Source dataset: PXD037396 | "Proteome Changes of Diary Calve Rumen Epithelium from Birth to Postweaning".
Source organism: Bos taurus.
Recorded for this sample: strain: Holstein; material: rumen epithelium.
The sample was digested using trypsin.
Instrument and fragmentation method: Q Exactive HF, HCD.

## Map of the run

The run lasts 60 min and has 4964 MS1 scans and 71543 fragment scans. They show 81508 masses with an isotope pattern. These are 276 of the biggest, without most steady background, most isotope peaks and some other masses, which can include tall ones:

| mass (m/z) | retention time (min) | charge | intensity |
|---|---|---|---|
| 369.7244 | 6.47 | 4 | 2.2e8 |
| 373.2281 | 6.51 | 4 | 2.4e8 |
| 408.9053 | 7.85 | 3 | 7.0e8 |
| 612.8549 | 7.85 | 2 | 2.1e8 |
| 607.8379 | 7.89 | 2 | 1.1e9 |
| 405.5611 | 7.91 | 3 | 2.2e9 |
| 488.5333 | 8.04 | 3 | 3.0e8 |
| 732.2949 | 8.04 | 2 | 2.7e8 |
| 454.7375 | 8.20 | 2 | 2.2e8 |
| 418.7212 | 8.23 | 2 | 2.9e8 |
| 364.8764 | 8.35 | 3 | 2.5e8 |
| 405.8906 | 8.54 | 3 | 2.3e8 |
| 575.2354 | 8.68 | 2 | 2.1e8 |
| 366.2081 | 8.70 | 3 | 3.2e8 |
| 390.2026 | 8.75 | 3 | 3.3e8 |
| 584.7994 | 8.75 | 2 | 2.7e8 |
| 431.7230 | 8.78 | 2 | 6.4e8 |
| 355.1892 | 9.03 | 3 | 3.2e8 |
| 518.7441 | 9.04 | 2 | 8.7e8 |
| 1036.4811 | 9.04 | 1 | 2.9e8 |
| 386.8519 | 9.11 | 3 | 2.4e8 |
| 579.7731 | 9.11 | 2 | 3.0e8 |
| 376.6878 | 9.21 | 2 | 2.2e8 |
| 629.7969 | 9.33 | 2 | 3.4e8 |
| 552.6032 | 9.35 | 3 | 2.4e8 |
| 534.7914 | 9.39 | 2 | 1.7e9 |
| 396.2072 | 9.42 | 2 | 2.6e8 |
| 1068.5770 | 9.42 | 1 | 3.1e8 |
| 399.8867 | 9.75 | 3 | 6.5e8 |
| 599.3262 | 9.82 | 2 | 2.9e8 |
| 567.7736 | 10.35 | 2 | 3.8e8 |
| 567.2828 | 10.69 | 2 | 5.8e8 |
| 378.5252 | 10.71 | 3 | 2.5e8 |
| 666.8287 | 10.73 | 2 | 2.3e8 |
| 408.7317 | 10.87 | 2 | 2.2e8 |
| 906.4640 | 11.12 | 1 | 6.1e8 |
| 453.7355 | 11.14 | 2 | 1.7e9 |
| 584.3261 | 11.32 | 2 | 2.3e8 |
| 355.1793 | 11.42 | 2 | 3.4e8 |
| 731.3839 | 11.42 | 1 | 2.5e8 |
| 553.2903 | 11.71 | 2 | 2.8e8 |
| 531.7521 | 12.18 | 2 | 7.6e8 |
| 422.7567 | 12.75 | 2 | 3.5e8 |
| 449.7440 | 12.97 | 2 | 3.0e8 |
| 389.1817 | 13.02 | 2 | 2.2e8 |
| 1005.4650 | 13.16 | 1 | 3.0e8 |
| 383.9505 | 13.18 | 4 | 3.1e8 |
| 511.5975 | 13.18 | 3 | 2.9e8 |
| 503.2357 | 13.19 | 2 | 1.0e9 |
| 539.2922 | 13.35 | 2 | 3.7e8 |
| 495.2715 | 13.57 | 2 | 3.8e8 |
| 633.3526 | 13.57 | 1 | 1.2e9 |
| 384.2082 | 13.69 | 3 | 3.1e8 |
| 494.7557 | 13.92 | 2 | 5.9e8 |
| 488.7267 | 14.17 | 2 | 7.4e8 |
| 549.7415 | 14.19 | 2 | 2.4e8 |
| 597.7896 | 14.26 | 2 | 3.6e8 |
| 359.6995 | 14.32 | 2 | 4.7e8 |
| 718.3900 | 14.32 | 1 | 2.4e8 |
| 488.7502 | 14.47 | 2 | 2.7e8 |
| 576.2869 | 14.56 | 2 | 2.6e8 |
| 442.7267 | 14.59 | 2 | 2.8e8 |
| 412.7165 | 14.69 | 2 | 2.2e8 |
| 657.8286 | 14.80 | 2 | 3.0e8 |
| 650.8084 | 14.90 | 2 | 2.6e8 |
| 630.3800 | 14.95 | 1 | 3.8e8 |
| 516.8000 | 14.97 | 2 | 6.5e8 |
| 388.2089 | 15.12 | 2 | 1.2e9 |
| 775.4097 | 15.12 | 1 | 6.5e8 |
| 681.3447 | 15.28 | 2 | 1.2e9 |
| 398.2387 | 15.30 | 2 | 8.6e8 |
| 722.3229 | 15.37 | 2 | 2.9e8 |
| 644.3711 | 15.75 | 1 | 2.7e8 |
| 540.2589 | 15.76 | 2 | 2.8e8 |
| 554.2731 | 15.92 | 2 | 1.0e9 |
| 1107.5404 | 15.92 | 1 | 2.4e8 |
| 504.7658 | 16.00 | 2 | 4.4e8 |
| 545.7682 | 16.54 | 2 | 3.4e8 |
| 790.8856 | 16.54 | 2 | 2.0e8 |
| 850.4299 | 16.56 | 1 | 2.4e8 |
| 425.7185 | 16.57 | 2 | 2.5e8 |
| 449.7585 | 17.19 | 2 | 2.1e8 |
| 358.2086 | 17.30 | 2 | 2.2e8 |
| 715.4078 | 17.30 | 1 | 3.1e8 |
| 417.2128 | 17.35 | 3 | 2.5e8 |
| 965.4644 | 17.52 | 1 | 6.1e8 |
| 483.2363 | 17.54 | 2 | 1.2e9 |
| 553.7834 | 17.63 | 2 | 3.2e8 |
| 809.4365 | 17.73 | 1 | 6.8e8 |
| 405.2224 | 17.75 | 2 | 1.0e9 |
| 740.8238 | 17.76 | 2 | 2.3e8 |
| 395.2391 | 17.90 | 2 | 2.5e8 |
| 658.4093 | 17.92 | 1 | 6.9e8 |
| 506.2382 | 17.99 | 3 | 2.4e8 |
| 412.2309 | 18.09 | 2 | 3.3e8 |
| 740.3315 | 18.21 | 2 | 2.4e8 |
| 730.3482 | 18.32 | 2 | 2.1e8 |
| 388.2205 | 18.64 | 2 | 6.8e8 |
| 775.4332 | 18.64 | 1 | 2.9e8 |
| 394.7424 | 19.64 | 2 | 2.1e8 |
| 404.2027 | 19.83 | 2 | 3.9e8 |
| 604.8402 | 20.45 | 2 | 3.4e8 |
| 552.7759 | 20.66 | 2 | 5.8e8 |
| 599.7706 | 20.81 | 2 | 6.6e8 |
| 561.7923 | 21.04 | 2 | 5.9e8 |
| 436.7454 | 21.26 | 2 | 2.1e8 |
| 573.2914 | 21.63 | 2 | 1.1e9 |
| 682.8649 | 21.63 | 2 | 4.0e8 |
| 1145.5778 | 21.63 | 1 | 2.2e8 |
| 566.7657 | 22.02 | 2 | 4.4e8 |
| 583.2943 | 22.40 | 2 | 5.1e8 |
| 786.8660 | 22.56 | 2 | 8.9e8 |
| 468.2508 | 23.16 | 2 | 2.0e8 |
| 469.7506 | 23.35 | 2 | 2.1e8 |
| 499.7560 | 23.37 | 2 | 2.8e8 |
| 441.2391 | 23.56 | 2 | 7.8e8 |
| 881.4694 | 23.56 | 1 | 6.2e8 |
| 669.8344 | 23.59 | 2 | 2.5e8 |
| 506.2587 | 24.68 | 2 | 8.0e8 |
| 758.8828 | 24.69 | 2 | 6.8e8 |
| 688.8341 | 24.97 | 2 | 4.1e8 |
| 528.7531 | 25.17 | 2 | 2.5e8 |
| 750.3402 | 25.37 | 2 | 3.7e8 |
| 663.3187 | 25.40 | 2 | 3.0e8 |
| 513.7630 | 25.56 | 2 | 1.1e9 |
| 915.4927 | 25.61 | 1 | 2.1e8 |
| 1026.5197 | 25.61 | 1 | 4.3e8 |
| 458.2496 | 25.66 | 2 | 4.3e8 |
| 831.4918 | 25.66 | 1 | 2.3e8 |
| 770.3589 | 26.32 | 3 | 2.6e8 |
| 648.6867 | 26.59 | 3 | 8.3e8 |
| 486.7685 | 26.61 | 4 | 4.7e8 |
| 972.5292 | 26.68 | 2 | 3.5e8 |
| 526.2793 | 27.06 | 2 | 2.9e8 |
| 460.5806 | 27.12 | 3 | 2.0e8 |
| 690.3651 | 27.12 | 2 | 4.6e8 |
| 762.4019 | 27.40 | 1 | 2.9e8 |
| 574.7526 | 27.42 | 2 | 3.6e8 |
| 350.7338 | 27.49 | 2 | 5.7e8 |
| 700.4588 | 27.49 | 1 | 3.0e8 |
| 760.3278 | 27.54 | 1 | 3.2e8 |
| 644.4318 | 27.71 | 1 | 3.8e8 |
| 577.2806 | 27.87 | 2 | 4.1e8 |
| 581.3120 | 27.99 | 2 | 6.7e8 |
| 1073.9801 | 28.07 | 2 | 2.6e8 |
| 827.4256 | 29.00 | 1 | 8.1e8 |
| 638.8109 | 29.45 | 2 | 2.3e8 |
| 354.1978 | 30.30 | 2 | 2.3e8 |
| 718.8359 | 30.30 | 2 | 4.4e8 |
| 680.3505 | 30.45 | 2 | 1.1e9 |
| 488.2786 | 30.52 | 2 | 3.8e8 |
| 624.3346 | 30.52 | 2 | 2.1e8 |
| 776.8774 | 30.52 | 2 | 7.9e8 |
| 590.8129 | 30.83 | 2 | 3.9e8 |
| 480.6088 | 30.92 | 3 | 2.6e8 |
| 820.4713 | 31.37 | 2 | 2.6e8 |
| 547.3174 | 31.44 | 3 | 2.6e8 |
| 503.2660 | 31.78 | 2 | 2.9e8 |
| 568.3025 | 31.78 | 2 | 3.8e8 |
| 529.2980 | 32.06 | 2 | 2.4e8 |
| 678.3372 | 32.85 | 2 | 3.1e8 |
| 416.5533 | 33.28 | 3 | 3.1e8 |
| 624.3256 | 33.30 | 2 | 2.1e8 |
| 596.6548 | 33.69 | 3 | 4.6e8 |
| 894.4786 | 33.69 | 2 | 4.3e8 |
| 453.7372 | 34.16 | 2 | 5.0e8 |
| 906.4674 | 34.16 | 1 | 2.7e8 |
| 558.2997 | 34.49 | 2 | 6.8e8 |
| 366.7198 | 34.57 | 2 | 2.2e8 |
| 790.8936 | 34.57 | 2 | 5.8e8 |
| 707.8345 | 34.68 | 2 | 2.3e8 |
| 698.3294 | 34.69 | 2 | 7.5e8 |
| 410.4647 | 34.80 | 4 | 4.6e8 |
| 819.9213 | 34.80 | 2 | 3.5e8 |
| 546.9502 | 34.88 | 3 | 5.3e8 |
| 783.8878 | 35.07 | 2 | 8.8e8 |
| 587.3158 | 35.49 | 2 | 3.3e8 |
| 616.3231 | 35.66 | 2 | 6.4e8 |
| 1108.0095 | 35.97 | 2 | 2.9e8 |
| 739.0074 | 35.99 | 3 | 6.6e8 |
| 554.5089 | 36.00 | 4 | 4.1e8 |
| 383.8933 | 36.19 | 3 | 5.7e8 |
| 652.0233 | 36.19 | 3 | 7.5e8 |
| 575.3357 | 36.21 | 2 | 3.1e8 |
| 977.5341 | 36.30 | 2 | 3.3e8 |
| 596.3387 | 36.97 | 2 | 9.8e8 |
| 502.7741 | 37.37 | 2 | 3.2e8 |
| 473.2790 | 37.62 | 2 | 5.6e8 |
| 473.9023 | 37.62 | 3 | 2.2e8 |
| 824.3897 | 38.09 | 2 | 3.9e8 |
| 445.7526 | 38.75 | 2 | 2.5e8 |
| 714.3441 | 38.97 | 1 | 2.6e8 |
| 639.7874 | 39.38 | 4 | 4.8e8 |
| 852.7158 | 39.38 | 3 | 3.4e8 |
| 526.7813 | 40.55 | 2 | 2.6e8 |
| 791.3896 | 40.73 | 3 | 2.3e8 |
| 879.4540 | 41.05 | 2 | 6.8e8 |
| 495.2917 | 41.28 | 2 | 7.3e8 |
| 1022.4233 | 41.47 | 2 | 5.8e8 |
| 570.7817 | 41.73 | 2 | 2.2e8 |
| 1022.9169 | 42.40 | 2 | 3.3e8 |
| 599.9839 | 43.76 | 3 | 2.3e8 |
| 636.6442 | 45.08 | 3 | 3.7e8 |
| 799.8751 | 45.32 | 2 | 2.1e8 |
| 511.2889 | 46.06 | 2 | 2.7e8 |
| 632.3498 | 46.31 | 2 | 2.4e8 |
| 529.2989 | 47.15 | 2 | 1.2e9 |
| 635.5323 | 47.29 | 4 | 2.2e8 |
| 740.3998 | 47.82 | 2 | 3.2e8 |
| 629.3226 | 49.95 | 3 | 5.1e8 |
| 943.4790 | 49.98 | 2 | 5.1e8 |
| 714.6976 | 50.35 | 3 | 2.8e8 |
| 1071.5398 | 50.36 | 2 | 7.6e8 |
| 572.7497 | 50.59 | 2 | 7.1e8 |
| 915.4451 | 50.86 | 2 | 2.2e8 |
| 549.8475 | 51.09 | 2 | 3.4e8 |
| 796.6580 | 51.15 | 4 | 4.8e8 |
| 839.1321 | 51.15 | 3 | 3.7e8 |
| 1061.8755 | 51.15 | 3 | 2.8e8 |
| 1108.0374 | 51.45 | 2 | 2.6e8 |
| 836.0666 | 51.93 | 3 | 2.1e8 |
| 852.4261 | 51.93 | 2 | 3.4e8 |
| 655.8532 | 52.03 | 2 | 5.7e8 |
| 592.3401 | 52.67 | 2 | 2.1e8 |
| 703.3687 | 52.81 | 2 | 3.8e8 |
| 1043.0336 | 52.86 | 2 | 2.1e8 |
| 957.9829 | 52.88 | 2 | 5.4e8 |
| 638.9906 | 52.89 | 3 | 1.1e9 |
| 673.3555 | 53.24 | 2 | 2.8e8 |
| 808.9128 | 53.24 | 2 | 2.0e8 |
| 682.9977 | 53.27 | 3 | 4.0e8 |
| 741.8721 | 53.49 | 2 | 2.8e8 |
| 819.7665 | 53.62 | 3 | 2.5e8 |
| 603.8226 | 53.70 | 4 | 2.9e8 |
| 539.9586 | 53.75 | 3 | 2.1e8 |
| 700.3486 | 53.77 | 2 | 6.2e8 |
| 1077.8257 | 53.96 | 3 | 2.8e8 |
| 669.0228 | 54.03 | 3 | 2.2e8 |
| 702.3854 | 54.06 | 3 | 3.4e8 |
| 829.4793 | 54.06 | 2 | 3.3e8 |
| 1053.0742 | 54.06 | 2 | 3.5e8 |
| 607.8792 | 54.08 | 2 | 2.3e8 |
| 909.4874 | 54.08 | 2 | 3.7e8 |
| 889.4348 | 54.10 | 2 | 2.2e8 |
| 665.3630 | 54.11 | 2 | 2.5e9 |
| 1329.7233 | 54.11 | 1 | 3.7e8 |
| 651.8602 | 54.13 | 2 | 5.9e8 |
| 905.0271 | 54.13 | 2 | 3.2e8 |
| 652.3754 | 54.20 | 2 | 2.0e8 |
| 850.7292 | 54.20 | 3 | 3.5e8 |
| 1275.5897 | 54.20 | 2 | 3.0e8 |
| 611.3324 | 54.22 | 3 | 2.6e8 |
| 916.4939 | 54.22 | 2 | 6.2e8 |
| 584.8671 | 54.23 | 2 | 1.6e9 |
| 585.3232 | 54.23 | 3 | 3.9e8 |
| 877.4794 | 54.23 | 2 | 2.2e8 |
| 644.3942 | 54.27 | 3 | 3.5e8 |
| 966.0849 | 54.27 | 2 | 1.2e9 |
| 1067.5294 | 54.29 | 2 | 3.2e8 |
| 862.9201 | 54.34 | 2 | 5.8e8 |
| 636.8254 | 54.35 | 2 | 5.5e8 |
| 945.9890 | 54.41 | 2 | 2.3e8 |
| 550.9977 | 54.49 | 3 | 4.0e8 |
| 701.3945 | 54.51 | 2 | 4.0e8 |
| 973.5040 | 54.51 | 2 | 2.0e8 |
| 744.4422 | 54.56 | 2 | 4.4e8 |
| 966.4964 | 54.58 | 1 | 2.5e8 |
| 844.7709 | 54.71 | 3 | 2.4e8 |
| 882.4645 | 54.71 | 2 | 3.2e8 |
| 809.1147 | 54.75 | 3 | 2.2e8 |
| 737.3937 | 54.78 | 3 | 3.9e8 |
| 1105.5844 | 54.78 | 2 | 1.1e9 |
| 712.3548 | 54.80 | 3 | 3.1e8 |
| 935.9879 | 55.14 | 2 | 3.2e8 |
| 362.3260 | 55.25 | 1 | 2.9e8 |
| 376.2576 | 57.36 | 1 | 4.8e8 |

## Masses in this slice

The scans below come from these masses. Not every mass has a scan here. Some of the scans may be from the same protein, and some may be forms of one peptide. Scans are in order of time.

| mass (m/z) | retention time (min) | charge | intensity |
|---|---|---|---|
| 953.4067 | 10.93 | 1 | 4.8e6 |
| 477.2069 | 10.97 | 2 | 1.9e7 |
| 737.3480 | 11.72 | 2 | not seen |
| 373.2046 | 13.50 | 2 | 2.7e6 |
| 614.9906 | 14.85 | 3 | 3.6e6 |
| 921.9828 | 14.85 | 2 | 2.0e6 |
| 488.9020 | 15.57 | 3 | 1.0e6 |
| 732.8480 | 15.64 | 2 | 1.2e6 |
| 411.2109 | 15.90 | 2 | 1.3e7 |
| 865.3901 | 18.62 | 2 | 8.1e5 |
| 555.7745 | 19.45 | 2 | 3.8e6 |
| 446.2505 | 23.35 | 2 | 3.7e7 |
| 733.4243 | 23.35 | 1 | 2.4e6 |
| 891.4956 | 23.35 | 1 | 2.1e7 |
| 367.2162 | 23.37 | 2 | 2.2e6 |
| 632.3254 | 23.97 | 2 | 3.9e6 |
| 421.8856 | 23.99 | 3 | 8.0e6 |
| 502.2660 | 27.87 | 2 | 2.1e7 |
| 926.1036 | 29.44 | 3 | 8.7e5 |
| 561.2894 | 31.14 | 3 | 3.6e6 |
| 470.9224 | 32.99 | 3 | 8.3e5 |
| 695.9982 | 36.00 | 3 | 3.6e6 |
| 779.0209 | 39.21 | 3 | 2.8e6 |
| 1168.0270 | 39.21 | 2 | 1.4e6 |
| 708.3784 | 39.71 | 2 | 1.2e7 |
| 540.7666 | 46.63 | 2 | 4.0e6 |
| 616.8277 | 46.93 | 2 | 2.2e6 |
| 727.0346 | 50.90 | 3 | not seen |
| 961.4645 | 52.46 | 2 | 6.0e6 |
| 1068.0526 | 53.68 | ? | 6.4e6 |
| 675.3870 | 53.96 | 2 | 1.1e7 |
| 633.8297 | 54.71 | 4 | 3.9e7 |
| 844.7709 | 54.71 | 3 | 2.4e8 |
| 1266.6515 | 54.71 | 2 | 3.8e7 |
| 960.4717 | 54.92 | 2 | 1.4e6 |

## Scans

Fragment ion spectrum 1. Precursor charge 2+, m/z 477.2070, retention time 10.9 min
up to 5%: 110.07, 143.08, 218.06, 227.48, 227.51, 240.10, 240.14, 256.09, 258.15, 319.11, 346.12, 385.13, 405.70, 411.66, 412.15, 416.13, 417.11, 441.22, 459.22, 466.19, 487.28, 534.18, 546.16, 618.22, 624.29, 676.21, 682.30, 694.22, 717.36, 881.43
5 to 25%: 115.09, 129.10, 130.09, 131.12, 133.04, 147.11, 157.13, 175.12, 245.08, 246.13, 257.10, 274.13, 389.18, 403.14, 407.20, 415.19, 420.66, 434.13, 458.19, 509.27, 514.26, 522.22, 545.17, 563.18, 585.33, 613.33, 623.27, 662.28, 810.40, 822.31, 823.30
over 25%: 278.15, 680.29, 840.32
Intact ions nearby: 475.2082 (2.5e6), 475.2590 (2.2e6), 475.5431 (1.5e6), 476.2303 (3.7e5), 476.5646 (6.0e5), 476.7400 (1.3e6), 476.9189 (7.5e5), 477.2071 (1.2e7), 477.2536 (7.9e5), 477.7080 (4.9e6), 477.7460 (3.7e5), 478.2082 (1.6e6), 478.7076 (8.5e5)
Putative peptide: IC(cam)GTDEMK, probability 0.99
Source protein: Annexin A8 (ANXA8, Q95L54)
Interpreted peaks: 147.11 is y1 | 278.15 is y2 | 407.20 is y3 | 522.22 is y4 | 623.27 is y5 | 680.29 is y6 | 840.32 is y7 | 420.66 is y7++ | 274.13 is b2 | 129.10 is y1-H2O | 130.09 is y1-NH3 | 389.18 is y3-H2O | 662.28 is y6-H2O | 822.31 is y7-H2O | 823.30 is y7-NH3 | 411.66 is y7-H2O++ | 412.15 is y7-NH3++ | 246.13 is a2 | 218.06 is int. C(cam)G | 245.08 is int. DE | 319.11 is int. C(cam)GT | 346.12 is int. TDE | 403.14 is int. GTDE | 434.13 is int. C(cam)GTD | 133.04 is C(cam) immonium

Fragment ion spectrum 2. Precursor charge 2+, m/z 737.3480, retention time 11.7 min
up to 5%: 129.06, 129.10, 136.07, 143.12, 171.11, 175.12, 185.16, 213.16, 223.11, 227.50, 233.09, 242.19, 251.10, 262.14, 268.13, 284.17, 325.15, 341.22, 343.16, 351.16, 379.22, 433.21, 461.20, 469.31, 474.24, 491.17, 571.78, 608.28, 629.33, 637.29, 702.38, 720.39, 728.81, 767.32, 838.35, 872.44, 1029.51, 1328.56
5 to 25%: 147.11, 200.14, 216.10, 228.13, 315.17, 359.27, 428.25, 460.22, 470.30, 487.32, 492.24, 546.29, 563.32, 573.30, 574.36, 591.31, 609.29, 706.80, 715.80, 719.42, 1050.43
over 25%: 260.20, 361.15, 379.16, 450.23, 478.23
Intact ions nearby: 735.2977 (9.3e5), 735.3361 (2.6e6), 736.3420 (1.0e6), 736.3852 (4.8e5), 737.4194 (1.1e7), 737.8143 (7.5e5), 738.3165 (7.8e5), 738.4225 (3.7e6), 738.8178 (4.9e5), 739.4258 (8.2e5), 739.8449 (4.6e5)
Putative peptide: unknown

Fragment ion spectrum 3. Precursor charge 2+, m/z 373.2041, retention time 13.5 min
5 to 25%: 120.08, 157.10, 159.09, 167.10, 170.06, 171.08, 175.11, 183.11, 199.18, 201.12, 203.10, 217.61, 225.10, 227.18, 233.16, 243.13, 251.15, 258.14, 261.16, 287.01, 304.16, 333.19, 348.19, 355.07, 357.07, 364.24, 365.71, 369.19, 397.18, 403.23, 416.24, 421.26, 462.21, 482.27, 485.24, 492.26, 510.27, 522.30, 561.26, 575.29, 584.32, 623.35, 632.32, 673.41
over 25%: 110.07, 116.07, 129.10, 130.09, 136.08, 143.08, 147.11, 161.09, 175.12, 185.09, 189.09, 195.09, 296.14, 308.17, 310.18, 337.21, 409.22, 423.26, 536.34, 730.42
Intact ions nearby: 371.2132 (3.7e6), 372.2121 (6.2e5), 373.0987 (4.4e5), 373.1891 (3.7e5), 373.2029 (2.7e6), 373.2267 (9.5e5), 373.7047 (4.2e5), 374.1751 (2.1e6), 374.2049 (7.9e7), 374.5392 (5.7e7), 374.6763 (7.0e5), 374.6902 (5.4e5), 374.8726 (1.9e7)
Putative peptide: LFHSGGK, probability 0.95
Source protein: Platelet-activating factor acetylhydrolase IB subunit beta (PAFAH1B1, P43033)
Interpreted peaks: 147.11 is y1 | 348.19 is y4 | 632.32 is y6 | 261.16 is b2 | 485.24 is b4 | 243.13 is b4++ | 129.10 is y1-H2O | 130.09 is y1-NH3 | 233.16 is a2 | 110.07 is H immonium | 120.08 is F immonium

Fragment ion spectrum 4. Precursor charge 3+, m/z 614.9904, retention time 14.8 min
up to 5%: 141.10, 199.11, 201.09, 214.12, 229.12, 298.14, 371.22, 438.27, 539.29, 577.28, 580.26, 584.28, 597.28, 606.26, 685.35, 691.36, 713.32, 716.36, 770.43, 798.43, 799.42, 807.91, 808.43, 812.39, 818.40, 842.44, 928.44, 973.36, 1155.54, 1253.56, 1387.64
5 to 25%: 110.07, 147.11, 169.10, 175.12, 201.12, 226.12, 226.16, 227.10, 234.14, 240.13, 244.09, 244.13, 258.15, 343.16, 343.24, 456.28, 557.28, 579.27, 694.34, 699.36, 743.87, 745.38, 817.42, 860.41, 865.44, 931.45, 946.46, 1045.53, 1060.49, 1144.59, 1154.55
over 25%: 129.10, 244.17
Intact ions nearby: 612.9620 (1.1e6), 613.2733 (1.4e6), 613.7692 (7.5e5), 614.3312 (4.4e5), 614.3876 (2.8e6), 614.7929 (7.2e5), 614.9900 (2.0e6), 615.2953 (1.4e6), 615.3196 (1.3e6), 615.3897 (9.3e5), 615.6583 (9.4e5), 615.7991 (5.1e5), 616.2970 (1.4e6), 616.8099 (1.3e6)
Putative peptide: IDKVNEVVETNRPDSK, probability 0.99
Source protein: 26S proteasome non-ATPase regulatory subunit 6 (PSMD6, Q3T0B2)
Interpreted peaks: 147.11 is y1 | 234.14 is y2 | 716.36 is y6 | 817.42 is y7 | 946.46 is y8 | 1045.53 is y9 | 1144.59 is y10 | 694.34 is y12++ | 743.87 is y13++ | 865.44 is y15++ | 229.12 is b2 | 456.28 is b4 | 699.36 is b6 | 798.43 is b7 | 129.10 is y1-H2O | 928.44 is y8-H2O | 685.35 is y12-H2O++ | 438.27 is b4-H2O | 201.12 is a2

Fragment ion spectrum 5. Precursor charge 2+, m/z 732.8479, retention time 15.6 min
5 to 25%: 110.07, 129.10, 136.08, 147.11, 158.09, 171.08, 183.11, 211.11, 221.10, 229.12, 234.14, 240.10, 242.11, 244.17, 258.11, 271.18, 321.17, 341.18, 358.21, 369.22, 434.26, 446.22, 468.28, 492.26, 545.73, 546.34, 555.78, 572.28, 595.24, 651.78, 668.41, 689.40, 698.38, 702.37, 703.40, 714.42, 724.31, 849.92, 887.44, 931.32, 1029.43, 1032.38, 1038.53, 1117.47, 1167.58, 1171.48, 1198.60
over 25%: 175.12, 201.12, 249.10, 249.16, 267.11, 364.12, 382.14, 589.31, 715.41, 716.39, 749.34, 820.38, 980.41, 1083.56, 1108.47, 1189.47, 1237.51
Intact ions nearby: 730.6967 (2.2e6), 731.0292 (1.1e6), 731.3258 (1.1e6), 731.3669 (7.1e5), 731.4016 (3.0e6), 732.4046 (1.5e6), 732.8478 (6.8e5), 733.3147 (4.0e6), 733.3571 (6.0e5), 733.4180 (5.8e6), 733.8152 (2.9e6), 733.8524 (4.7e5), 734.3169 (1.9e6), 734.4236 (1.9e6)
Putative peptide: EHDPVGQMVNNPK, probability 0.99
Source protein: Exportin-2 (CSE1L, A5D785)
Interpreted peaks: 147.11 is y1 | 244.17 is y2 | 358.21 is y3 | 702.37 is y6 | 887.44 is y8 | 1083.56 is y10 | 1198.60 is y11 | 267.11 is b2 | 382.14 is b3 | 129.10 is y1-H2O | 341.18 is y3-NH3 | 249.10 is b2-H2O | 364.12 is b3-H2O | 545.73 is b10-NH3++ | 110.07 is H immonium
Likely also present: EVEQC(cam)AC(cam)PPGYR [z=2] - 175.12 is y1 | 229.12 is b2 | 492.26 is y4 | 589.31 is y5 | 749.34 is y6 | 820.38 is y7 | 980.41 is y8 | 1108.47 is y9 | 1237.51 is y10

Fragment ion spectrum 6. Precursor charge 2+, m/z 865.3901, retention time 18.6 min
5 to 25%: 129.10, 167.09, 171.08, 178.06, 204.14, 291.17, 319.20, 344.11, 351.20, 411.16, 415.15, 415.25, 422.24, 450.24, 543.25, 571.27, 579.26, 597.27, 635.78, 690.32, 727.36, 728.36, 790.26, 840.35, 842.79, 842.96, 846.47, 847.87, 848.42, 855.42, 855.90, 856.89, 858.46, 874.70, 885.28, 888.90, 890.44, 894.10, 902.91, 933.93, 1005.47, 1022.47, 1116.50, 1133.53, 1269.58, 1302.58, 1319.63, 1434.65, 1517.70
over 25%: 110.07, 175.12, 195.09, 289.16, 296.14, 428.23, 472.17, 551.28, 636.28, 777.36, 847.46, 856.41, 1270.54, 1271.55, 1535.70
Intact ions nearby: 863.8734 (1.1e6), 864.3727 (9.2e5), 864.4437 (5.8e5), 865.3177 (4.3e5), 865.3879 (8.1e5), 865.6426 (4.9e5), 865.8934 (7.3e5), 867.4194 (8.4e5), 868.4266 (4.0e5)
Putative peptide: GHTDSVQDISFDHSGK, probability 0.99
Source protein: a variant or close relative of Platelet-activating factor acetylhydrolase IB subunit beta (PAFAH1B1, P43033)
Interpreted peaks: 204.14 is y2 | 291.17 is y3 | 428.23 is y4 | 543.25 is y5 | 690.32 is y6 | 777.36 is y7 | 890.44 is y8 | 1005.47 is y9 | 1133.53 is y10 | 1319.63 is y12 | 1434.65 is y13 | 1535.70 is y14 | 195.09 is b2 | 296.14 is b3 | 411.16 is b4 | 597.27 is b6 | 840.35 is b8 | 1302.58 is b12 | 129.10 is y1-H2O | 1116.50 is y10-NH3 | 1517.70 is y14-H2O | 579.26 is b6-H2O | 1022.47 is b10-H2O | 167.09 is a2 | 856.89 is p-NH3++ | 110.07 is H immonium

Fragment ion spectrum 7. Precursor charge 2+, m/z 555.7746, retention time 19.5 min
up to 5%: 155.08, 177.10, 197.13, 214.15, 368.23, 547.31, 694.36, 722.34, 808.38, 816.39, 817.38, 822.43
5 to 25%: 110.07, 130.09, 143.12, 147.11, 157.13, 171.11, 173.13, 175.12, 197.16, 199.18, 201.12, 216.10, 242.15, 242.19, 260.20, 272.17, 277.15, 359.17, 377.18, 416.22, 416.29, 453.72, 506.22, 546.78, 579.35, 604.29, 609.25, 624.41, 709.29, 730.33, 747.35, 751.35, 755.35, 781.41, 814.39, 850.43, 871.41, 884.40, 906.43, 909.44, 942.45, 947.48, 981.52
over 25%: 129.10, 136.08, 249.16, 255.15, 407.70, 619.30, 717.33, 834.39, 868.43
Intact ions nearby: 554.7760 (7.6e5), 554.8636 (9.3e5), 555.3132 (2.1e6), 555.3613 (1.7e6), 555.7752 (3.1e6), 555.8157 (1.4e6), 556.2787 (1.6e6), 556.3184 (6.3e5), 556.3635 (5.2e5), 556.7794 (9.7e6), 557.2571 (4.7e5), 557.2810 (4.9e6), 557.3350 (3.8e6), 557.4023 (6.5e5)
Putative peptide: YLSQIESDR, probability 0.99
Source protein: hexokinase (HK1, A0A3Q1M0F0)
Interpreted peaks: 175.12 is y1 | 377.18 is y3 | 506.22 is y4 | 619.30 is y5 | 747.35 is y6 | 834.39 is y7 | 947.48 is y8 | 277.15 is b2 | 359.17 is y3-H2O | 730.33 is y6-NH3 | 249.16 is a2 | 173.13 is int. LS-CO | 201.12 is int. LS | 216.10 is int. SQ | 136.08 is Y immonium
Likely also present: KLSSDYGVLK [z=2] - 147.11 is y1 | 260.20 is y2 | 416.29 is y4 | 579.35 is y5 | 781.41 is y7 | 850.43 is b8 | 981.52 is y9

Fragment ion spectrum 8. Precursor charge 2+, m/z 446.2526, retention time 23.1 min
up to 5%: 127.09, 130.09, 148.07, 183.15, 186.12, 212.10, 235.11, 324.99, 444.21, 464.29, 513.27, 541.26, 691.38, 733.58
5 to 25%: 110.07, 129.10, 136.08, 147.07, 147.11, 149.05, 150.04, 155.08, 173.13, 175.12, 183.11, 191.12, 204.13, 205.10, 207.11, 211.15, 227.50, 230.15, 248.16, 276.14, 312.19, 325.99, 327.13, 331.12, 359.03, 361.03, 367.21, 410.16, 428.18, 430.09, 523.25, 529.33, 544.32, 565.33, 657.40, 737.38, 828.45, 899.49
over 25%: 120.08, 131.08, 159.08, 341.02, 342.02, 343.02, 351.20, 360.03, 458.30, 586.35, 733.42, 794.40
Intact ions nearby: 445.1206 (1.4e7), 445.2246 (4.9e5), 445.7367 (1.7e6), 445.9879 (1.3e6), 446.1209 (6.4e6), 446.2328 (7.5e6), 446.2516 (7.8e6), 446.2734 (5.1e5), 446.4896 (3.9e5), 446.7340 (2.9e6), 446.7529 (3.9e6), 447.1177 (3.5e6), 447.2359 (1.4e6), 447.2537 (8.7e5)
Putative peptide: SAFGAPLTK, probability 0.99
Source protein: Short-chain specific acyl-CoA dehydrogenase, mitochondrial (ACADS, Q3ZBF6)
Interpreted peaks: 147.11 is y1 | 248.16 is y2 | 458.30 is y4 | 529.33 is y5 | 586.35 is y6 | 733.42 is y7 | 367.21 is y7++ | 159.08 is b2 | 129.10 is y1-H2O | 130.09 is y1-NH3 | 230.15 is y2-H2O | 131.08 is a2 | 276.14 is int. AFG | 312.19 is int. PLT | 120.08 is F immonium

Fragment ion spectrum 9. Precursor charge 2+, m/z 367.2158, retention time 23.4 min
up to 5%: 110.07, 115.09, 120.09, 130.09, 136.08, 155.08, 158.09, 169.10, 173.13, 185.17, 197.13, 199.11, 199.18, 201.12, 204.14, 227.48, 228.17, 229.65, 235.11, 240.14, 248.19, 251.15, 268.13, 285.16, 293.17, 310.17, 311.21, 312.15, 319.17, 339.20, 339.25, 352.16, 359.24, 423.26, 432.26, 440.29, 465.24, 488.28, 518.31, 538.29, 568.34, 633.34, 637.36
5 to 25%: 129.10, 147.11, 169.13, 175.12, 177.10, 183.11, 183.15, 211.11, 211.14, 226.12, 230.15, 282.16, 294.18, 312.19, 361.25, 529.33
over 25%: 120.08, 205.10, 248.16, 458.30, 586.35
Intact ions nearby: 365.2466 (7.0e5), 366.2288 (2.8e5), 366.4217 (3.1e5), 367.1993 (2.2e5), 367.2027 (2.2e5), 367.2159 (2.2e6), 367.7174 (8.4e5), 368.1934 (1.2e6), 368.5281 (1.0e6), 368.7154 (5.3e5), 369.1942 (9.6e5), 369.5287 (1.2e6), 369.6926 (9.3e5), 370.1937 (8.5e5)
Against scan 8, the neutral mass is about 158.07 Da lighter. The two peak together, so the shorter may have broken off the longer in the ion source. The peaks in common include that scan's y1, y2, y4, y5 and y6.
Putative peptide: FGAPLTK, probability 0.99
Source protein: Short-chain specific acyl-CoA dehydrogenase, mitochondrial (ACADS, Q3ZBF6)
Interpreted peaks: 147.11 is y1 | 248.16 is y2 | 361.25 is y3 | 458.30 is y4 | 229.65 is y4++ | 529.33 is y5 | 586.35 is y6 | 205.10 is b2 | 129.10 is y1-H2O | 130.09 is y1-NH3 | 230.15 is y2-H2O | 440.29 is y4-H2O | 568.34 is y6-H2O | 177.10 is a2 | 169.10 is int. AP | 183.15 is int. PL-CO | 211.14 is int. PL | 226.12 is int. GAP | 294.18 is int. PLT-H2O | 312.19 is int. PLT | 339.20 is int. GAPL | 120.08 is F immonium

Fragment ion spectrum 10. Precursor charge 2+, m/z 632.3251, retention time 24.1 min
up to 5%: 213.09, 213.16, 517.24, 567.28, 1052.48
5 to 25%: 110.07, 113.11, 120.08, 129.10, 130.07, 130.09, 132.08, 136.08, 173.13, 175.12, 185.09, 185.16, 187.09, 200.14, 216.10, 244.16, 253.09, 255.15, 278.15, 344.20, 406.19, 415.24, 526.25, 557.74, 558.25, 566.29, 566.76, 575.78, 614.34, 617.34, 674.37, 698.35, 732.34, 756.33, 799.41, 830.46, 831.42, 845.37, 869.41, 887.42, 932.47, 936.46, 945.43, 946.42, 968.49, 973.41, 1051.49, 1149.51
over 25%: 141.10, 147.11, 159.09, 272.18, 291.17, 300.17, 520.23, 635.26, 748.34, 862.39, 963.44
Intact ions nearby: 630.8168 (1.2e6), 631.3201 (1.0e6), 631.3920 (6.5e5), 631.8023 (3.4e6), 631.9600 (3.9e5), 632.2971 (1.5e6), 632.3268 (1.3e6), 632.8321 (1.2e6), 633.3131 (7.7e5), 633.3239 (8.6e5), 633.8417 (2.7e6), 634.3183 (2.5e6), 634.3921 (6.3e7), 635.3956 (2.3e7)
Putative peptide: IVDHTSFSVMK, probability 0.99
Source protein: Sulfotransferase (SULT1C2, Q58CV8)
Interpreted peaks: 147.11 is y1 | 278.15 is y2 | 698.35 is y6 | 799.41 is y7 | 936.46 is y8 | 1051.49 is y9 | 526.25 is y9++ | 575.78 is y10++ | 213.16 is b2 | 566.29 is b5 | 887.42 is b8 | 129.10 is y1-H2O | 130.09 is y1-NH3 | 517.24 is y9-H2O++ | 869.41 is b8-H2O | 968.49 is b9-H2O | 185.16 is a2 | 110.07 is H immonium | 120.08 is F immonium

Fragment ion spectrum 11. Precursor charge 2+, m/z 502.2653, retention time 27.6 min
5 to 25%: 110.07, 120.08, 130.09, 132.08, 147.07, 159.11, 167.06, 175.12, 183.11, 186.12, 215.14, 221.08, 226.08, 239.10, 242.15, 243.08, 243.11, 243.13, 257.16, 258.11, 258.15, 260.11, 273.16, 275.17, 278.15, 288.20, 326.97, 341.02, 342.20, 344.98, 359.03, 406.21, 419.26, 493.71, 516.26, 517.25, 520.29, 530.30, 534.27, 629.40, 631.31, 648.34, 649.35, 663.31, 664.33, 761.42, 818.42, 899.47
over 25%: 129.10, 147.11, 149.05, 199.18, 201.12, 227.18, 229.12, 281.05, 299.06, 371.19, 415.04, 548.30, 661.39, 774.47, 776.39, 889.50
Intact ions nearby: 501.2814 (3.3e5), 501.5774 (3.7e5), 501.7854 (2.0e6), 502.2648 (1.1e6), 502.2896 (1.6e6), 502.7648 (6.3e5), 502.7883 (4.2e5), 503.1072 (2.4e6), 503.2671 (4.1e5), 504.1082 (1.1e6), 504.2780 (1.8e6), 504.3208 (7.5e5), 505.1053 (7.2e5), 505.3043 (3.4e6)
Putative peptide: NQLQEIMK, probability 0.90
Source protein: Annexin A8 (ANXA8, Q95L54)
Interpreted peaks: 147.11 is y1 | 278.15 is y2 | 520.29 is y4 | 648.34 is y5 | 761.42 is y6 | 889.50 is y7 | 243.11 is b2 | 129.10 is y1-H2O | 130.09 is y1-NH3 | 631.31 is y5-NH3 | 226.08 is b2-NH3

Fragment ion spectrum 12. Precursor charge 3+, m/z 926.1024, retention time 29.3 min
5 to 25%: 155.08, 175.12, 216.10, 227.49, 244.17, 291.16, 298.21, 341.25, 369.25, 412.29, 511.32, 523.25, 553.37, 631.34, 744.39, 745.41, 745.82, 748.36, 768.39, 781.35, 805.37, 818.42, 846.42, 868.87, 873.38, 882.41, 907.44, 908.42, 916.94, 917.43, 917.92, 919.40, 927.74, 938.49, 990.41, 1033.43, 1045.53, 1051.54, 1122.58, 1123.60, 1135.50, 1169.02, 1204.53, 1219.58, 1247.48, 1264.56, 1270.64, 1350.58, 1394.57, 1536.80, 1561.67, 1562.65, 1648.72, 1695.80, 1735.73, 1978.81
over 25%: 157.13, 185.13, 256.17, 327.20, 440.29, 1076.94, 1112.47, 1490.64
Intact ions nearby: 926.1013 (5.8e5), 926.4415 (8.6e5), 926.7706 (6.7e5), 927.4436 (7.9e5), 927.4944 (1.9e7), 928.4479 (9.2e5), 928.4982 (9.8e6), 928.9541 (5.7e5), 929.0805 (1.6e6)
Putative peptide: LAAIALASSENSSAPEEC(cam)EETSERPK, probability 0.99
Source protein: Nucleolar protein 56 (NOP56, Q3SZ63)
Interpreted peaks: 244.17 is y2 | 846.42 is y7 | 1135.50 is y9 | 1264.56 is y10 | 1490.64 is y12 | 745.82 is y12++ | 1561.67 is y13 | 781.35 is y13++ | 1648.72 is y14 | 1735.73 is y15 | 1978.81 is y17 | 1033.43 is y18++ | 1076.94 is y19++ | 1112.47 is y20++ | 1169.02 is y21++ | 1204.53 is y22++ | 185.13 is b2 | 256.17 is b3 | 369.25 is b4 | 440.29 is b5 | 553.37 is b6 | 157.13 is a2 | 327.20 is int. AAIA

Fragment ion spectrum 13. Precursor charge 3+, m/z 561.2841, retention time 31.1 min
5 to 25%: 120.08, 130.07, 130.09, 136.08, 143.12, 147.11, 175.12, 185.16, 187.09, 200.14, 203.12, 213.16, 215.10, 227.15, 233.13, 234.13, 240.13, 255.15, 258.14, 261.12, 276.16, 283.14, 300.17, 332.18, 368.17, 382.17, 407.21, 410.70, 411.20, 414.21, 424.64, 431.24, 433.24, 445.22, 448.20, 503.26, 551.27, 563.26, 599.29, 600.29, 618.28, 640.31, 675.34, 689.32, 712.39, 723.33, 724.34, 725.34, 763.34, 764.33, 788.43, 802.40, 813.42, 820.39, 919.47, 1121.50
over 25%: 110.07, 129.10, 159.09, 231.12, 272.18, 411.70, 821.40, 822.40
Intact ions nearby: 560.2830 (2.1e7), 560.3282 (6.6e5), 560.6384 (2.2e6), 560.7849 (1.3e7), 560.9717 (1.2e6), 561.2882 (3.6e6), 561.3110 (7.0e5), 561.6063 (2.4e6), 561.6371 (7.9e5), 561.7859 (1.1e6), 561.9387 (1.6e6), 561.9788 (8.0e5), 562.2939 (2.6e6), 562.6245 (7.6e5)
Putative peptide: no reliable match

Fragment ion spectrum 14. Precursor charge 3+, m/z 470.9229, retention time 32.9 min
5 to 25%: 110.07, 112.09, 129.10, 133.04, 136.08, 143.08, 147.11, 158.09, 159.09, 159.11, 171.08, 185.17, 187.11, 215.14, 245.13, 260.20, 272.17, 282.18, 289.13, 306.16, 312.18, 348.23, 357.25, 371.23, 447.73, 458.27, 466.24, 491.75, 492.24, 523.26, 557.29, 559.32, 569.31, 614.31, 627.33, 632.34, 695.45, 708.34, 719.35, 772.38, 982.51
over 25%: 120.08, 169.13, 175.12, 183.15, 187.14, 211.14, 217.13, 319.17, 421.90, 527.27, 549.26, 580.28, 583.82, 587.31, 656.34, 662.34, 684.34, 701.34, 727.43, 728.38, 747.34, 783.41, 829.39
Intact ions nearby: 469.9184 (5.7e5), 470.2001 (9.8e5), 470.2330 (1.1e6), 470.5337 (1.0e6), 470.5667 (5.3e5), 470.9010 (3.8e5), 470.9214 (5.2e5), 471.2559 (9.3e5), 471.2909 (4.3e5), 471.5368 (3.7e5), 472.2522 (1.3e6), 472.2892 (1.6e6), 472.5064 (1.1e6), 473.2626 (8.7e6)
Putative peptide: FPIAAQVDKEHR, probability 0.99
Source protein: Short-chain specific acyl-CoA dehydrogenase, mitochondrial (ACADS, Q3ZBF6)
Interpreted peaks: 175.12 is y1 | 312.18 is y2 | 569.31 is y4 | 684.34 is y5 | 783.41 is y6 | 982.51 is y8 | 491.75 is y8++ | 527.27 is y9++ | 583.82 is y10++ | 632.34 is y11++ | 421.90 is y11+++ | 245.13 is b2 | 158.09 is y1-NH3 | 447.73 is y7-NH3++ | 217.13 is a2 | 282.18 is int. PIA | 110.07 is H immonium | 112.09 is R-NH3 immonium | 120.08 is F immonium

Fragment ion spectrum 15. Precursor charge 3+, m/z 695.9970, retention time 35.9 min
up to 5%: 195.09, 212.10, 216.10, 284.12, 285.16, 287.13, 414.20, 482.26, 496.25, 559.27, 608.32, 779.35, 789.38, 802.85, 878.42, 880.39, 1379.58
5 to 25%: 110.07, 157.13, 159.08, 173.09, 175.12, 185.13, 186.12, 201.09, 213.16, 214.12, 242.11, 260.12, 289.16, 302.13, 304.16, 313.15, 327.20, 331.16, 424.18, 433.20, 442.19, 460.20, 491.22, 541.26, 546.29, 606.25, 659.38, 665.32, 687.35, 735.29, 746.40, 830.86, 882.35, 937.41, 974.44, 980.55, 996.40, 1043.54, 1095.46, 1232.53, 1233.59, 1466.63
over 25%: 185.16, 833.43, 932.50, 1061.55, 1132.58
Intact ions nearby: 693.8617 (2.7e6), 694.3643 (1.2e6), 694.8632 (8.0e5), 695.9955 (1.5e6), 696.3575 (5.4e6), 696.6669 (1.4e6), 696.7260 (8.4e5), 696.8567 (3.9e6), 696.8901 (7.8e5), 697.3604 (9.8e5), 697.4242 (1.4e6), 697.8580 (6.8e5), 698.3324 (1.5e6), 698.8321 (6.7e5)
Putative peptide: LAASGDGGLQELSGHFENQR, probability 0.60
Source protein: Drebrin (DBN1, A0A3S5ZP47), if the peptide is right
Interpreted peaks: 175.12 is y1 | 974.44 is y8 | 185.13 is b2 | 157.13 is a2 | 110.07 is H immonium
Likely also present: TGTAEVSSILEER [z=2] - 159.08 is b2 | 260.12 is b3 | 304.16 is y2 | 331.16 is b4 | 433.20 is y3 | 460.20 is b5 | 546.29 is y4 | 659.38 is y5 | 746.40 is y6 | 833.43 is y7 | 932.50 is y8 | 1061.55 is y9 | 1132.58 is y10

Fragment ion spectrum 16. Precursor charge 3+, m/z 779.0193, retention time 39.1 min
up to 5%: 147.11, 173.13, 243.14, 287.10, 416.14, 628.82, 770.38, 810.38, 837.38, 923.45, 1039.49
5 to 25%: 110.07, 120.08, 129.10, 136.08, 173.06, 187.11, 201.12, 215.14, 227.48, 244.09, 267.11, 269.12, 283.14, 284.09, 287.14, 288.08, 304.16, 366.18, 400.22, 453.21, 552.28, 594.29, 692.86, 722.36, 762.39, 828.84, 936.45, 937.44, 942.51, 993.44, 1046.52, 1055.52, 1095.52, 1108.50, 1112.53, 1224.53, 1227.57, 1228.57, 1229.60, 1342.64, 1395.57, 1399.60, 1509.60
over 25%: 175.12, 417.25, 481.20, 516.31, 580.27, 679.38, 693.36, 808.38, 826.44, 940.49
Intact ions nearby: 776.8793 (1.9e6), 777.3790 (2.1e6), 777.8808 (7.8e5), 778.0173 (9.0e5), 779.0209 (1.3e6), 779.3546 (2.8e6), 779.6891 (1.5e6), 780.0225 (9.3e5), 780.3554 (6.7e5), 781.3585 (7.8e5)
Putative peptide: VDEHVIDQGDDGDNFYVIER, probability 0.99
Source protein: cAMP-dependent protein kinase type II-alpha regulatory subunit (PRKAR2A, P00515)
Interpreted peaks: 175.12 is y1 | 304.16 is y2 | 417.25 is y3 | 516.31 is y4 | 679.38 is y5 | 826.44 is y6 | 940.49 is y7 | 1055.52 is y8 | 1112.53 is y9 | 1227.57 is y10 | 1399.60 is y12 | 481.20 is b4 | 580.27 is b5 | 693.36 is b6 | 808.38 is b7 | 936.45 is b8 | 1108.50 is b10 | 1395.57 is b13 | 1509.60 is b14 | 828.84 is b15++ | 287.14 is y2-NH3 | 400.22 is y3-NH3 | 923.45 is y7-NH3 | 1095.52 is y9-NH3 | 187.11 is a2 | 453.21 is a4 | 552.28 is a5 | 173.06 is int. GD | 215.14 is int. IE-CO | 243.14 is int. IE | 244.09 is int. DQ | 267.11 is int. EH | 287.10 is int. GDN | 288.08 is int. GDD | 366.18 is int. EHV | 416.14 is int. DQGD | 110.07 is H immonium | 120.08 is F immonium | 136.08 is Y immonium | 1228.57 is y10 13C

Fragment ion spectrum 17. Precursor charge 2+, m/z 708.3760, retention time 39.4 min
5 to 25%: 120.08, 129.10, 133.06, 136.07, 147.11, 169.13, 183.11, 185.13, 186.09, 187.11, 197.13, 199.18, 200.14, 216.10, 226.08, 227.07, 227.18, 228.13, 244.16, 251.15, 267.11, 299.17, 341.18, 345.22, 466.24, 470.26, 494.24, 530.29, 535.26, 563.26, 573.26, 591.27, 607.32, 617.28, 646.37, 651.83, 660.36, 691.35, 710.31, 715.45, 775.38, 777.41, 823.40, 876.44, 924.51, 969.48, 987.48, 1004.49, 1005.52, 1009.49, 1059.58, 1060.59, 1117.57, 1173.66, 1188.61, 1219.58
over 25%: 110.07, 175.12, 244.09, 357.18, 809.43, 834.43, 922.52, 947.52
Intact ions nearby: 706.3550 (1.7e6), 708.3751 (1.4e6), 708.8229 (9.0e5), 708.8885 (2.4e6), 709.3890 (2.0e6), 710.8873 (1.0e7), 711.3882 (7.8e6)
Putative peptide: LNEHLYNMIIR, probability 0.99
Source protein: Calpain small subunit 1 (CAPNS1, P13135)
Interpreted peaks: 175.12 is y1 | 646.37 is y5 | 809.43 is y6 | 922.52 is y7 | 1059.58 is y8 | 530.29 is y8++ | 1188.61 is y9 | 651.83 is y10++ | 228.13 is b2 | 357.18 is b3 | 494.24 is b4 | 607.32 is b5 | 200.14 is a2 | 466.24 is a4 | 110.07 is H immonium | 136.07 is Y immonium

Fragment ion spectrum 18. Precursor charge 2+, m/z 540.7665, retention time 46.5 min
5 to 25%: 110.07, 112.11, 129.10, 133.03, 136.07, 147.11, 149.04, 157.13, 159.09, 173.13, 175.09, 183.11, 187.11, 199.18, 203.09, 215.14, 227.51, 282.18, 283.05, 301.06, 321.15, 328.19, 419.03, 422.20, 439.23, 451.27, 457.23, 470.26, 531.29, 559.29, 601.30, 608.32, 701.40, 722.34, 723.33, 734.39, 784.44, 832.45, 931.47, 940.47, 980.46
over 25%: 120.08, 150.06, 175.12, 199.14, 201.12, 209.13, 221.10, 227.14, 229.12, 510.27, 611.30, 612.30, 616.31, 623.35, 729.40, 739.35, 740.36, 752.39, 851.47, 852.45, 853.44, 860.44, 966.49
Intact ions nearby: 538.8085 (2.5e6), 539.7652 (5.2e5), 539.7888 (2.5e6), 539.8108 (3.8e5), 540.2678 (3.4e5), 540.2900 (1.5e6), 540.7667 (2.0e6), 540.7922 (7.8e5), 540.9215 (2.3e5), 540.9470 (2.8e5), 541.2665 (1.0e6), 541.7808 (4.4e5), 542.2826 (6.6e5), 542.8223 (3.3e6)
Putative peptide: KMGELGLMAM, probability 0.99
Source protein: Short-chain specific acyl-CoA dehydrogenase, mitochondrial (ACADS, Q3ZBF6)
Interpreted peaks: 150.06 is y1 | 221.10 is y2 | 559.29 is b5 | 616.31 is b6 | 729.40 is b7 | 860.44 is b8 | 931.47 is b9 | 203.09 is y2-H2O | 422.20 is b8-NH3++ | 457.23 is b9-H2O++ | 701.40 is a7

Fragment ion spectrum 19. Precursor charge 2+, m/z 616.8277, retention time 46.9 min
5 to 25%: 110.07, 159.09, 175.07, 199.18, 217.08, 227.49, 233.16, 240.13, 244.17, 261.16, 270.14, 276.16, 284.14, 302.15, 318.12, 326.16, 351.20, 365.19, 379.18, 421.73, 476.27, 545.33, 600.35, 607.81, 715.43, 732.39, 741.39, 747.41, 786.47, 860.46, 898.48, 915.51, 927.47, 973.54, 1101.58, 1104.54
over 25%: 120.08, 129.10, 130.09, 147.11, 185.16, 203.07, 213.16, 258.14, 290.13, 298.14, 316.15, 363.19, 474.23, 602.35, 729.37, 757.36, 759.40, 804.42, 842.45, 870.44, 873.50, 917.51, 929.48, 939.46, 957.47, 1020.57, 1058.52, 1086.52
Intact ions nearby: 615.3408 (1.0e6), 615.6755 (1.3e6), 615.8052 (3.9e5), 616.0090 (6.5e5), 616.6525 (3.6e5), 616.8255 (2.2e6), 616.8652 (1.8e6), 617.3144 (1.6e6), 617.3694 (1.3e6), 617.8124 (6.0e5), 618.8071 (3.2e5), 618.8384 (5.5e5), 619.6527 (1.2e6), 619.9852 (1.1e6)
Putative peptide: DSLLGEPGLGFK, probability 0.99
Source protein: Short-chain specific acyl-CoA dehydrogenase, mitochondrial (ACADS, Q3ZBF6)
Interpreted peaks: 147.11 is y1 | 351.20 is y3 | 804.42 is y8 | 917.51 is y9 | 203.07 is b2 | 316.15 is b3 | 129.10 is y1-H2O | 130.09 is y1-NH3 | 298.14 is b3-H2O | 175.07 is a2 | 120.08 is F immonium

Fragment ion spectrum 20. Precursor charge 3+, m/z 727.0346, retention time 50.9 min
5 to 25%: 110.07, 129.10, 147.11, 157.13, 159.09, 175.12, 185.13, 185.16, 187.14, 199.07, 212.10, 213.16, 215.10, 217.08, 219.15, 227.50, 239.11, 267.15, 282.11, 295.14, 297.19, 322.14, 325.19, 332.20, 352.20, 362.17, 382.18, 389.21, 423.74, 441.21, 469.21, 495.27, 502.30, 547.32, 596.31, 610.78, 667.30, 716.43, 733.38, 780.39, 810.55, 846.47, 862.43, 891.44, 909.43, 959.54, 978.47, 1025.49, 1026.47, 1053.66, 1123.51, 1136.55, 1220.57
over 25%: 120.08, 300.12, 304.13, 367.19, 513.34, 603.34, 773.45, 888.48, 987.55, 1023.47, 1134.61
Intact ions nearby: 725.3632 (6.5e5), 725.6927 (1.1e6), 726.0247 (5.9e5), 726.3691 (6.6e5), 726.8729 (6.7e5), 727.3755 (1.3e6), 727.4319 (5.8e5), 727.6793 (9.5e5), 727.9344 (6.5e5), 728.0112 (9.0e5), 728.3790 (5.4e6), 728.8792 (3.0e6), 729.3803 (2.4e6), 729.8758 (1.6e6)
Putative peptide: THLPFHLLPPSFLEENC(cam)K, probability 0.99
Source protein: Sulfotransferase (SULT1C2, Q58CV8)
Interpreted peaks: 147.11 is y1 | 1026.47 is y8 | 1123.51 is y9 | 1220.57 is y10 | 610.78 is y10++ | 239.11 is b2 | 352.20 is b3 | 596.31 is b5 | 733.38 is b6 | 367.19 is b6++ | 846.47 is b7 | 423.74 is b7++ | 959.54 is b8 | 129.10 is y1-H2O | 495.27 is int. HLPF | 110.07 is H immonium | 120.08 is F immonium

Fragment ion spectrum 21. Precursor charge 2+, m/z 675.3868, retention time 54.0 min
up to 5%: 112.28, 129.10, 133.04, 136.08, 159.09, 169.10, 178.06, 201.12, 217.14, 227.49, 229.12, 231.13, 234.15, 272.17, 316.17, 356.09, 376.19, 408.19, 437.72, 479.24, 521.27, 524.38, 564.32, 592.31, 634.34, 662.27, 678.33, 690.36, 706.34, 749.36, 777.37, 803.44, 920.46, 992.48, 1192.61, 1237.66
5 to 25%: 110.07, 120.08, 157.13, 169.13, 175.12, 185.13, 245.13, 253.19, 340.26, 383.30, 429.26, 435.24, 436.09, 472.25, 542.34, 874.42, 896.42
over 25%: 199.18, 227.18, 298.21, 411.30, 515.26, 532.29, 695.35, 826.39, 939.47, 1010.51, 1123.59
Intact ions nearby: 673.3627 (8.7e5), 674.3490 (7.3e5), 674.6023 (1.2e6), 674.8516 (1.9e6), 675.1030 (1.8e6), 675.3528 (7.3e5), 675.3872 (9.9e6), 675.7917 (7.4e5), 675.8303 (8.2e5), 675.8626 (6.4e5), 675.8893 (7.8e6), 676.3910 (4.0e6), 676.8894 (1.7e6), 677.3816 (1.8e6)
Putative peptide: LIIALMYPPYR, probability 0.99
Source protein: Annexin A8 (ANXA8, Q95L54)
Interpreted peaks: 175.12 is y1 | 435.24 is y3 | 532.29 is y4 | 695.35 is y5 | 826.39 is y6 | 939.47 is y7 | 1010.51 is y8 | 1123.59 is y9 | 227.18 is b2 | 340.26 is b3 | 411.30 is b4 | 524.38 is b5 | 515.26 is y4-NH3 | 678.33 is y5-NH3 | 199.18 is a2 | 383.30 is a4 | 157.13 is int. IA-CO | 185.13 is int. IA | 217.14 is int. LM-CO | 245.13 is int. LM | 298.21 is int. IIA | 316.17 is int. ALM | 408.19 is int. LMY | 429.26 is int. IALM | 136.08 is Y immonium

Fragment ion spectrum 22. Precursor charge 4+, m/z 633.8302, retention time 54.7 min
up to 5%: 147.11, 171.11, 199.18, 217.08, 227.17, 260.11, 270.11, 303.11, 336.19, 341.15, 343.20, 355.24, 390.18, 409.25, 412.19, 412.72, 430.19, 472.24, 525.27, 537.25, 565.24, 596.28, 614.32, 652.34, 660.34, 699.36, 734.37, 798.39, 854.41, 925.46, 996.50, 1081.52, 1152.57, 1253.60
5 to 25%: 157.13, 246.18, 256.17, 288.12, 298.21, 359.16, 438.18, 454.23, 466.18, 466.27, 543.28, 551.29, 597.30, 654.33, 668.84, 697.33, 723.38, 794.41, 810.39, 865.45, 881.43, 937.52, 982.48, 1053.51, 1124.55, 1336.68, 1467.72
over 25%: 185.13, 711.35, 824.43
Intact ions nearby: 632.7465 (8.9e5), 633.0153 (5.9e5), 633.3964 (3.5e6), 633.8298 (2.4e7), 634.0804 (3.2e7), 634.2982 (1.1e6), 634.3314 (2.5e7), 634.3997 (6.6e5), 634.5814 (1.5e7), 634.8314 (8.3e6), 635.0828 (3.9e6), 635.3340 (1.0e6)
Putative peptide: LAASEAATAITHQAMQILGGMGYVK, probability 0.99
Source protein: Short-chain specific acyl-CoA dehydrogenase, mitochondrial (ACADS, Q3ZBF6)
Interpreted peaks: 147.11 is y1 | 246.18 is y2 | 409.25 is y3 | 466.27 is y4 | 597.30 is y5 | 654.33 is y6 | 711.35 is y7 | 824.43 is y8 | 412.72 is y8++ | 937.52 is y9 | 185.13 is b2 | 256.17 is b3 | 343.20 is b4 | 472.24 is b5 | 543.28 is b6 | 614.32 is b7 | 1336.68 is b14 | 668.84 is b14++ | 1467.72 is b15 | 734.37 is b15++ | 798.39 is b16++ | 865.45 is y16-NH3++ | 454.23 is b5-H2O | 525.27 is b6-H2O | 660.34 is b14-NH3++ | 1053.51 is b22-H2O++ | 157.13 is a2 | 171.11 is int. LG | 199.18 is int. IL-CO | 217.08 is int. SE | 227.17 is int. IL | 260.11 is int. MQ | 270.11 is int. ASE-H2O | 288.12 is int. ASE | 303.11 is int. GGMG | 355.24 is int. QIL | 359.16 is int. AASE

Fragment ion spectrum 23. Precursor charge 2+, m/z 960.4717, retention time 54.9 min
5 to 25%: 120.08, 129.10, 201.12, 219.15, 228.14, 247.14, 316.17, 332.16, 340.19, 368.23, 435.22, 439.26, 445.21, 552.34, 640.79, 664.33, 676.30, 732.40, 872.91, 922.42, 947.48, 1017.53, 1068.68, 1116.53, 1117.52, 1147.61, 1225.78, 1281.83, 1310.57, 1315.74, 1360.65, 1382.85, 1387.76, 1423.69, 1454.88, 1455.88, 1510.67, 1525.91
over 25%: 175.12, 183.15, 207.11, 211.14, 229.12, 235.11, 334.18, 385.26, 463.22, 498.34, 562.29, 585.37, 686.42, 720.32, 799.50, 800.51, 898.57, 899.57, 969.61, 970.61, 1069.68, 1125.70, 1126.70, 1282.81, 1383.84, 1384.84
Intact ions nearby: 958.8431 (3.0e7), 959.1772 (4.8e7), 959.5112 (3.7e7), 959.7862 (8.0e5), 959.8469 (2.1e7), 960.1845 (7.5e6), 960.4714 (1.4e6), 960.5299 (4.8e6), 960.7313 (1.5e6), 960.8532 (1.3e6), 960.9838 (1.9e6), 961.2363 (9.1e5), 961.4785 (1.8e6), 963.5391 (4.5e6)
Putative peptide: no peptide assigned

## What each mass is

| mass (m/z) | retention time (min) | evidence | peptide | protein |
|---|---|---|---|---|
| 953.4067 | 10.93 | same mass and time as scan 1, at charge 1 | IC(cam)GTDEMK | ANXA8 |
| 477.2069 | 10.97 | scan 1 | IC(cam)GTDEMK | ANXA8 |
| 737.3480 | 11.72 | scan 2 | unknown | - |
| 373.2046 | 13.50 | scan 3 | LFHSGGK | PAFAH1B1 |
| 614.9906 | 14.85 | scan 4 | IDKVNEVVETNRPDSK | PSMD6 |
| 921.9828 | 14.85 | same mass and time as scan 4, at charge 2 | IDKVNEVVETNRPDSK | PSMD6 |
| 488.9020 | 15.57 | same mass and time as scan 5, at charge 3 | EHDPVGQMVNNPK | CSE1L |
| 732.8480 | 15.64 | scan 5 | EHDPVGQMVNNPK | CSE1L |
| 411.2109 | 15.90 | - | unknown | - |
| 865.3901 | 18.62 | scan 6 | GHTDSVQDISFDHSGK | a variant or close relative of PAFAH1B1 |
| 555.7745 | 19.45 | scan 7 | YLSQIESDR | HK1 |
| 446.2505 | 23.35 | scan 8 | SAFGAPLTK | ACADS |
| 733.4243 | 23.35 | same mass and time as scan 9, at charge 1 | FGAPLTK | ACADS |
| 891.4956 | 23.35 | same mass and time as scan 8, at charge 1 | SAFGAPLTK | ACADS |
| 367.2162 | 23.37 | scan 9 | FGAPLTK | ACADS |
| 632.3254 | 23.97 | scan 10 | IVDHTSFSVMK | SULT1C2 |
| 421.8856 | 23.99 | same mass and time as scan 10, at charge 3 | IVDHTSFSVMK | SULT1C2 |
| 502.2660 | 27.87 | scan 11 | NQLQEIMK | ANXA8 |
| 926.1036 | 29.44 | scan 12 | LAAIALASSENSSAPEEC(cam)EETSERPK | NOP56 |
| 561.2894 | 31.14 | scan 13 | unknown | - |
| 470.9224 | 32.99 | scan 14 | FPIAAQVDKEHR | ACADS |
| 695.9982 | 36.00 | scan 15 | LAASGDGGLQELSGHFENQR (uncertain) | DBN1, if the peptide is right |
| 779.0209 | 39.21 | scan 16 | VDEHVIDQGDDGDNFYVIER | PRKAR2A |
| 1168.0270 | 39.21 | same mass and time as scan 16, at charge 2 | VDEHVIDQGDDGDNFYVIER | PRKAR2A |
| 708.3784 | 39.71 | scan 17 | LNEHLYNMIIR | CAPNS1 |
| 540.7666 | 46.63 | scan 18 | KMGELGLMAM | ACADS |
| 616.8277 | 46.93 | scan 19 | DSLLGEPGLGFK | ACADS |
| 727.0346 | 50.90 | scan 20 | THLPFHLLPPSFLEENC(cam)K | SULT1C2 |
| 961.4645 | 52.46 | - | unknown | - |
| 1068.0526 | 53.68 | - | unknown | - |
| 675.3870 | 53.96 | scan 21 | LIIALMYPPYR | ANXA8 |
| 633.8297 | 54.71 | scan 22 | LAASEAATAITHQAMQILGGMGYVK | ACADS |
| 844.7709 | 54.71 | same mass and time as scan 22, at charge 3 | LAASEAATAITHQAMQILGGMGYVK | ACADS |
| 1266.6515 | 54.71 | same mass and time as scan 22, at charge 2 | LAASEAATAITHQAMQILGGMGYVK | ACADS |
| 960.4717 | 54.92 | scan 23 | unknown | - |

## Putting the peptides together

- Scans 1, 11 and 21: 3 peptides of Annexin A8 (ANXA8, Q95L54). These scans cover residues 86-96, 126-133 and 193-200 of its 327 residues.
- Scans 3 and 6: 2 peptides of Platelet-activating factor acetylhydrolase IB subunit beta (PAFAH1B1, P43033) or of its close relatives.
- Scans 8, 9, 14, 18, 19 and 22: 6 peptides of Short-chain specific acyl-CoA dehydrogenase, mitochondrial (ACADS, Q3ZBF6). These scans cover residues 54-65, 73-82, 251-262, 298-306 and 350-374 of its 412 residues.
- Scans 10 and 20: 2 peptides of Sulfotransferase (SULT1C2, Q58CV8). These scans cover residues 109-126 and 225-235 of its 298 residues.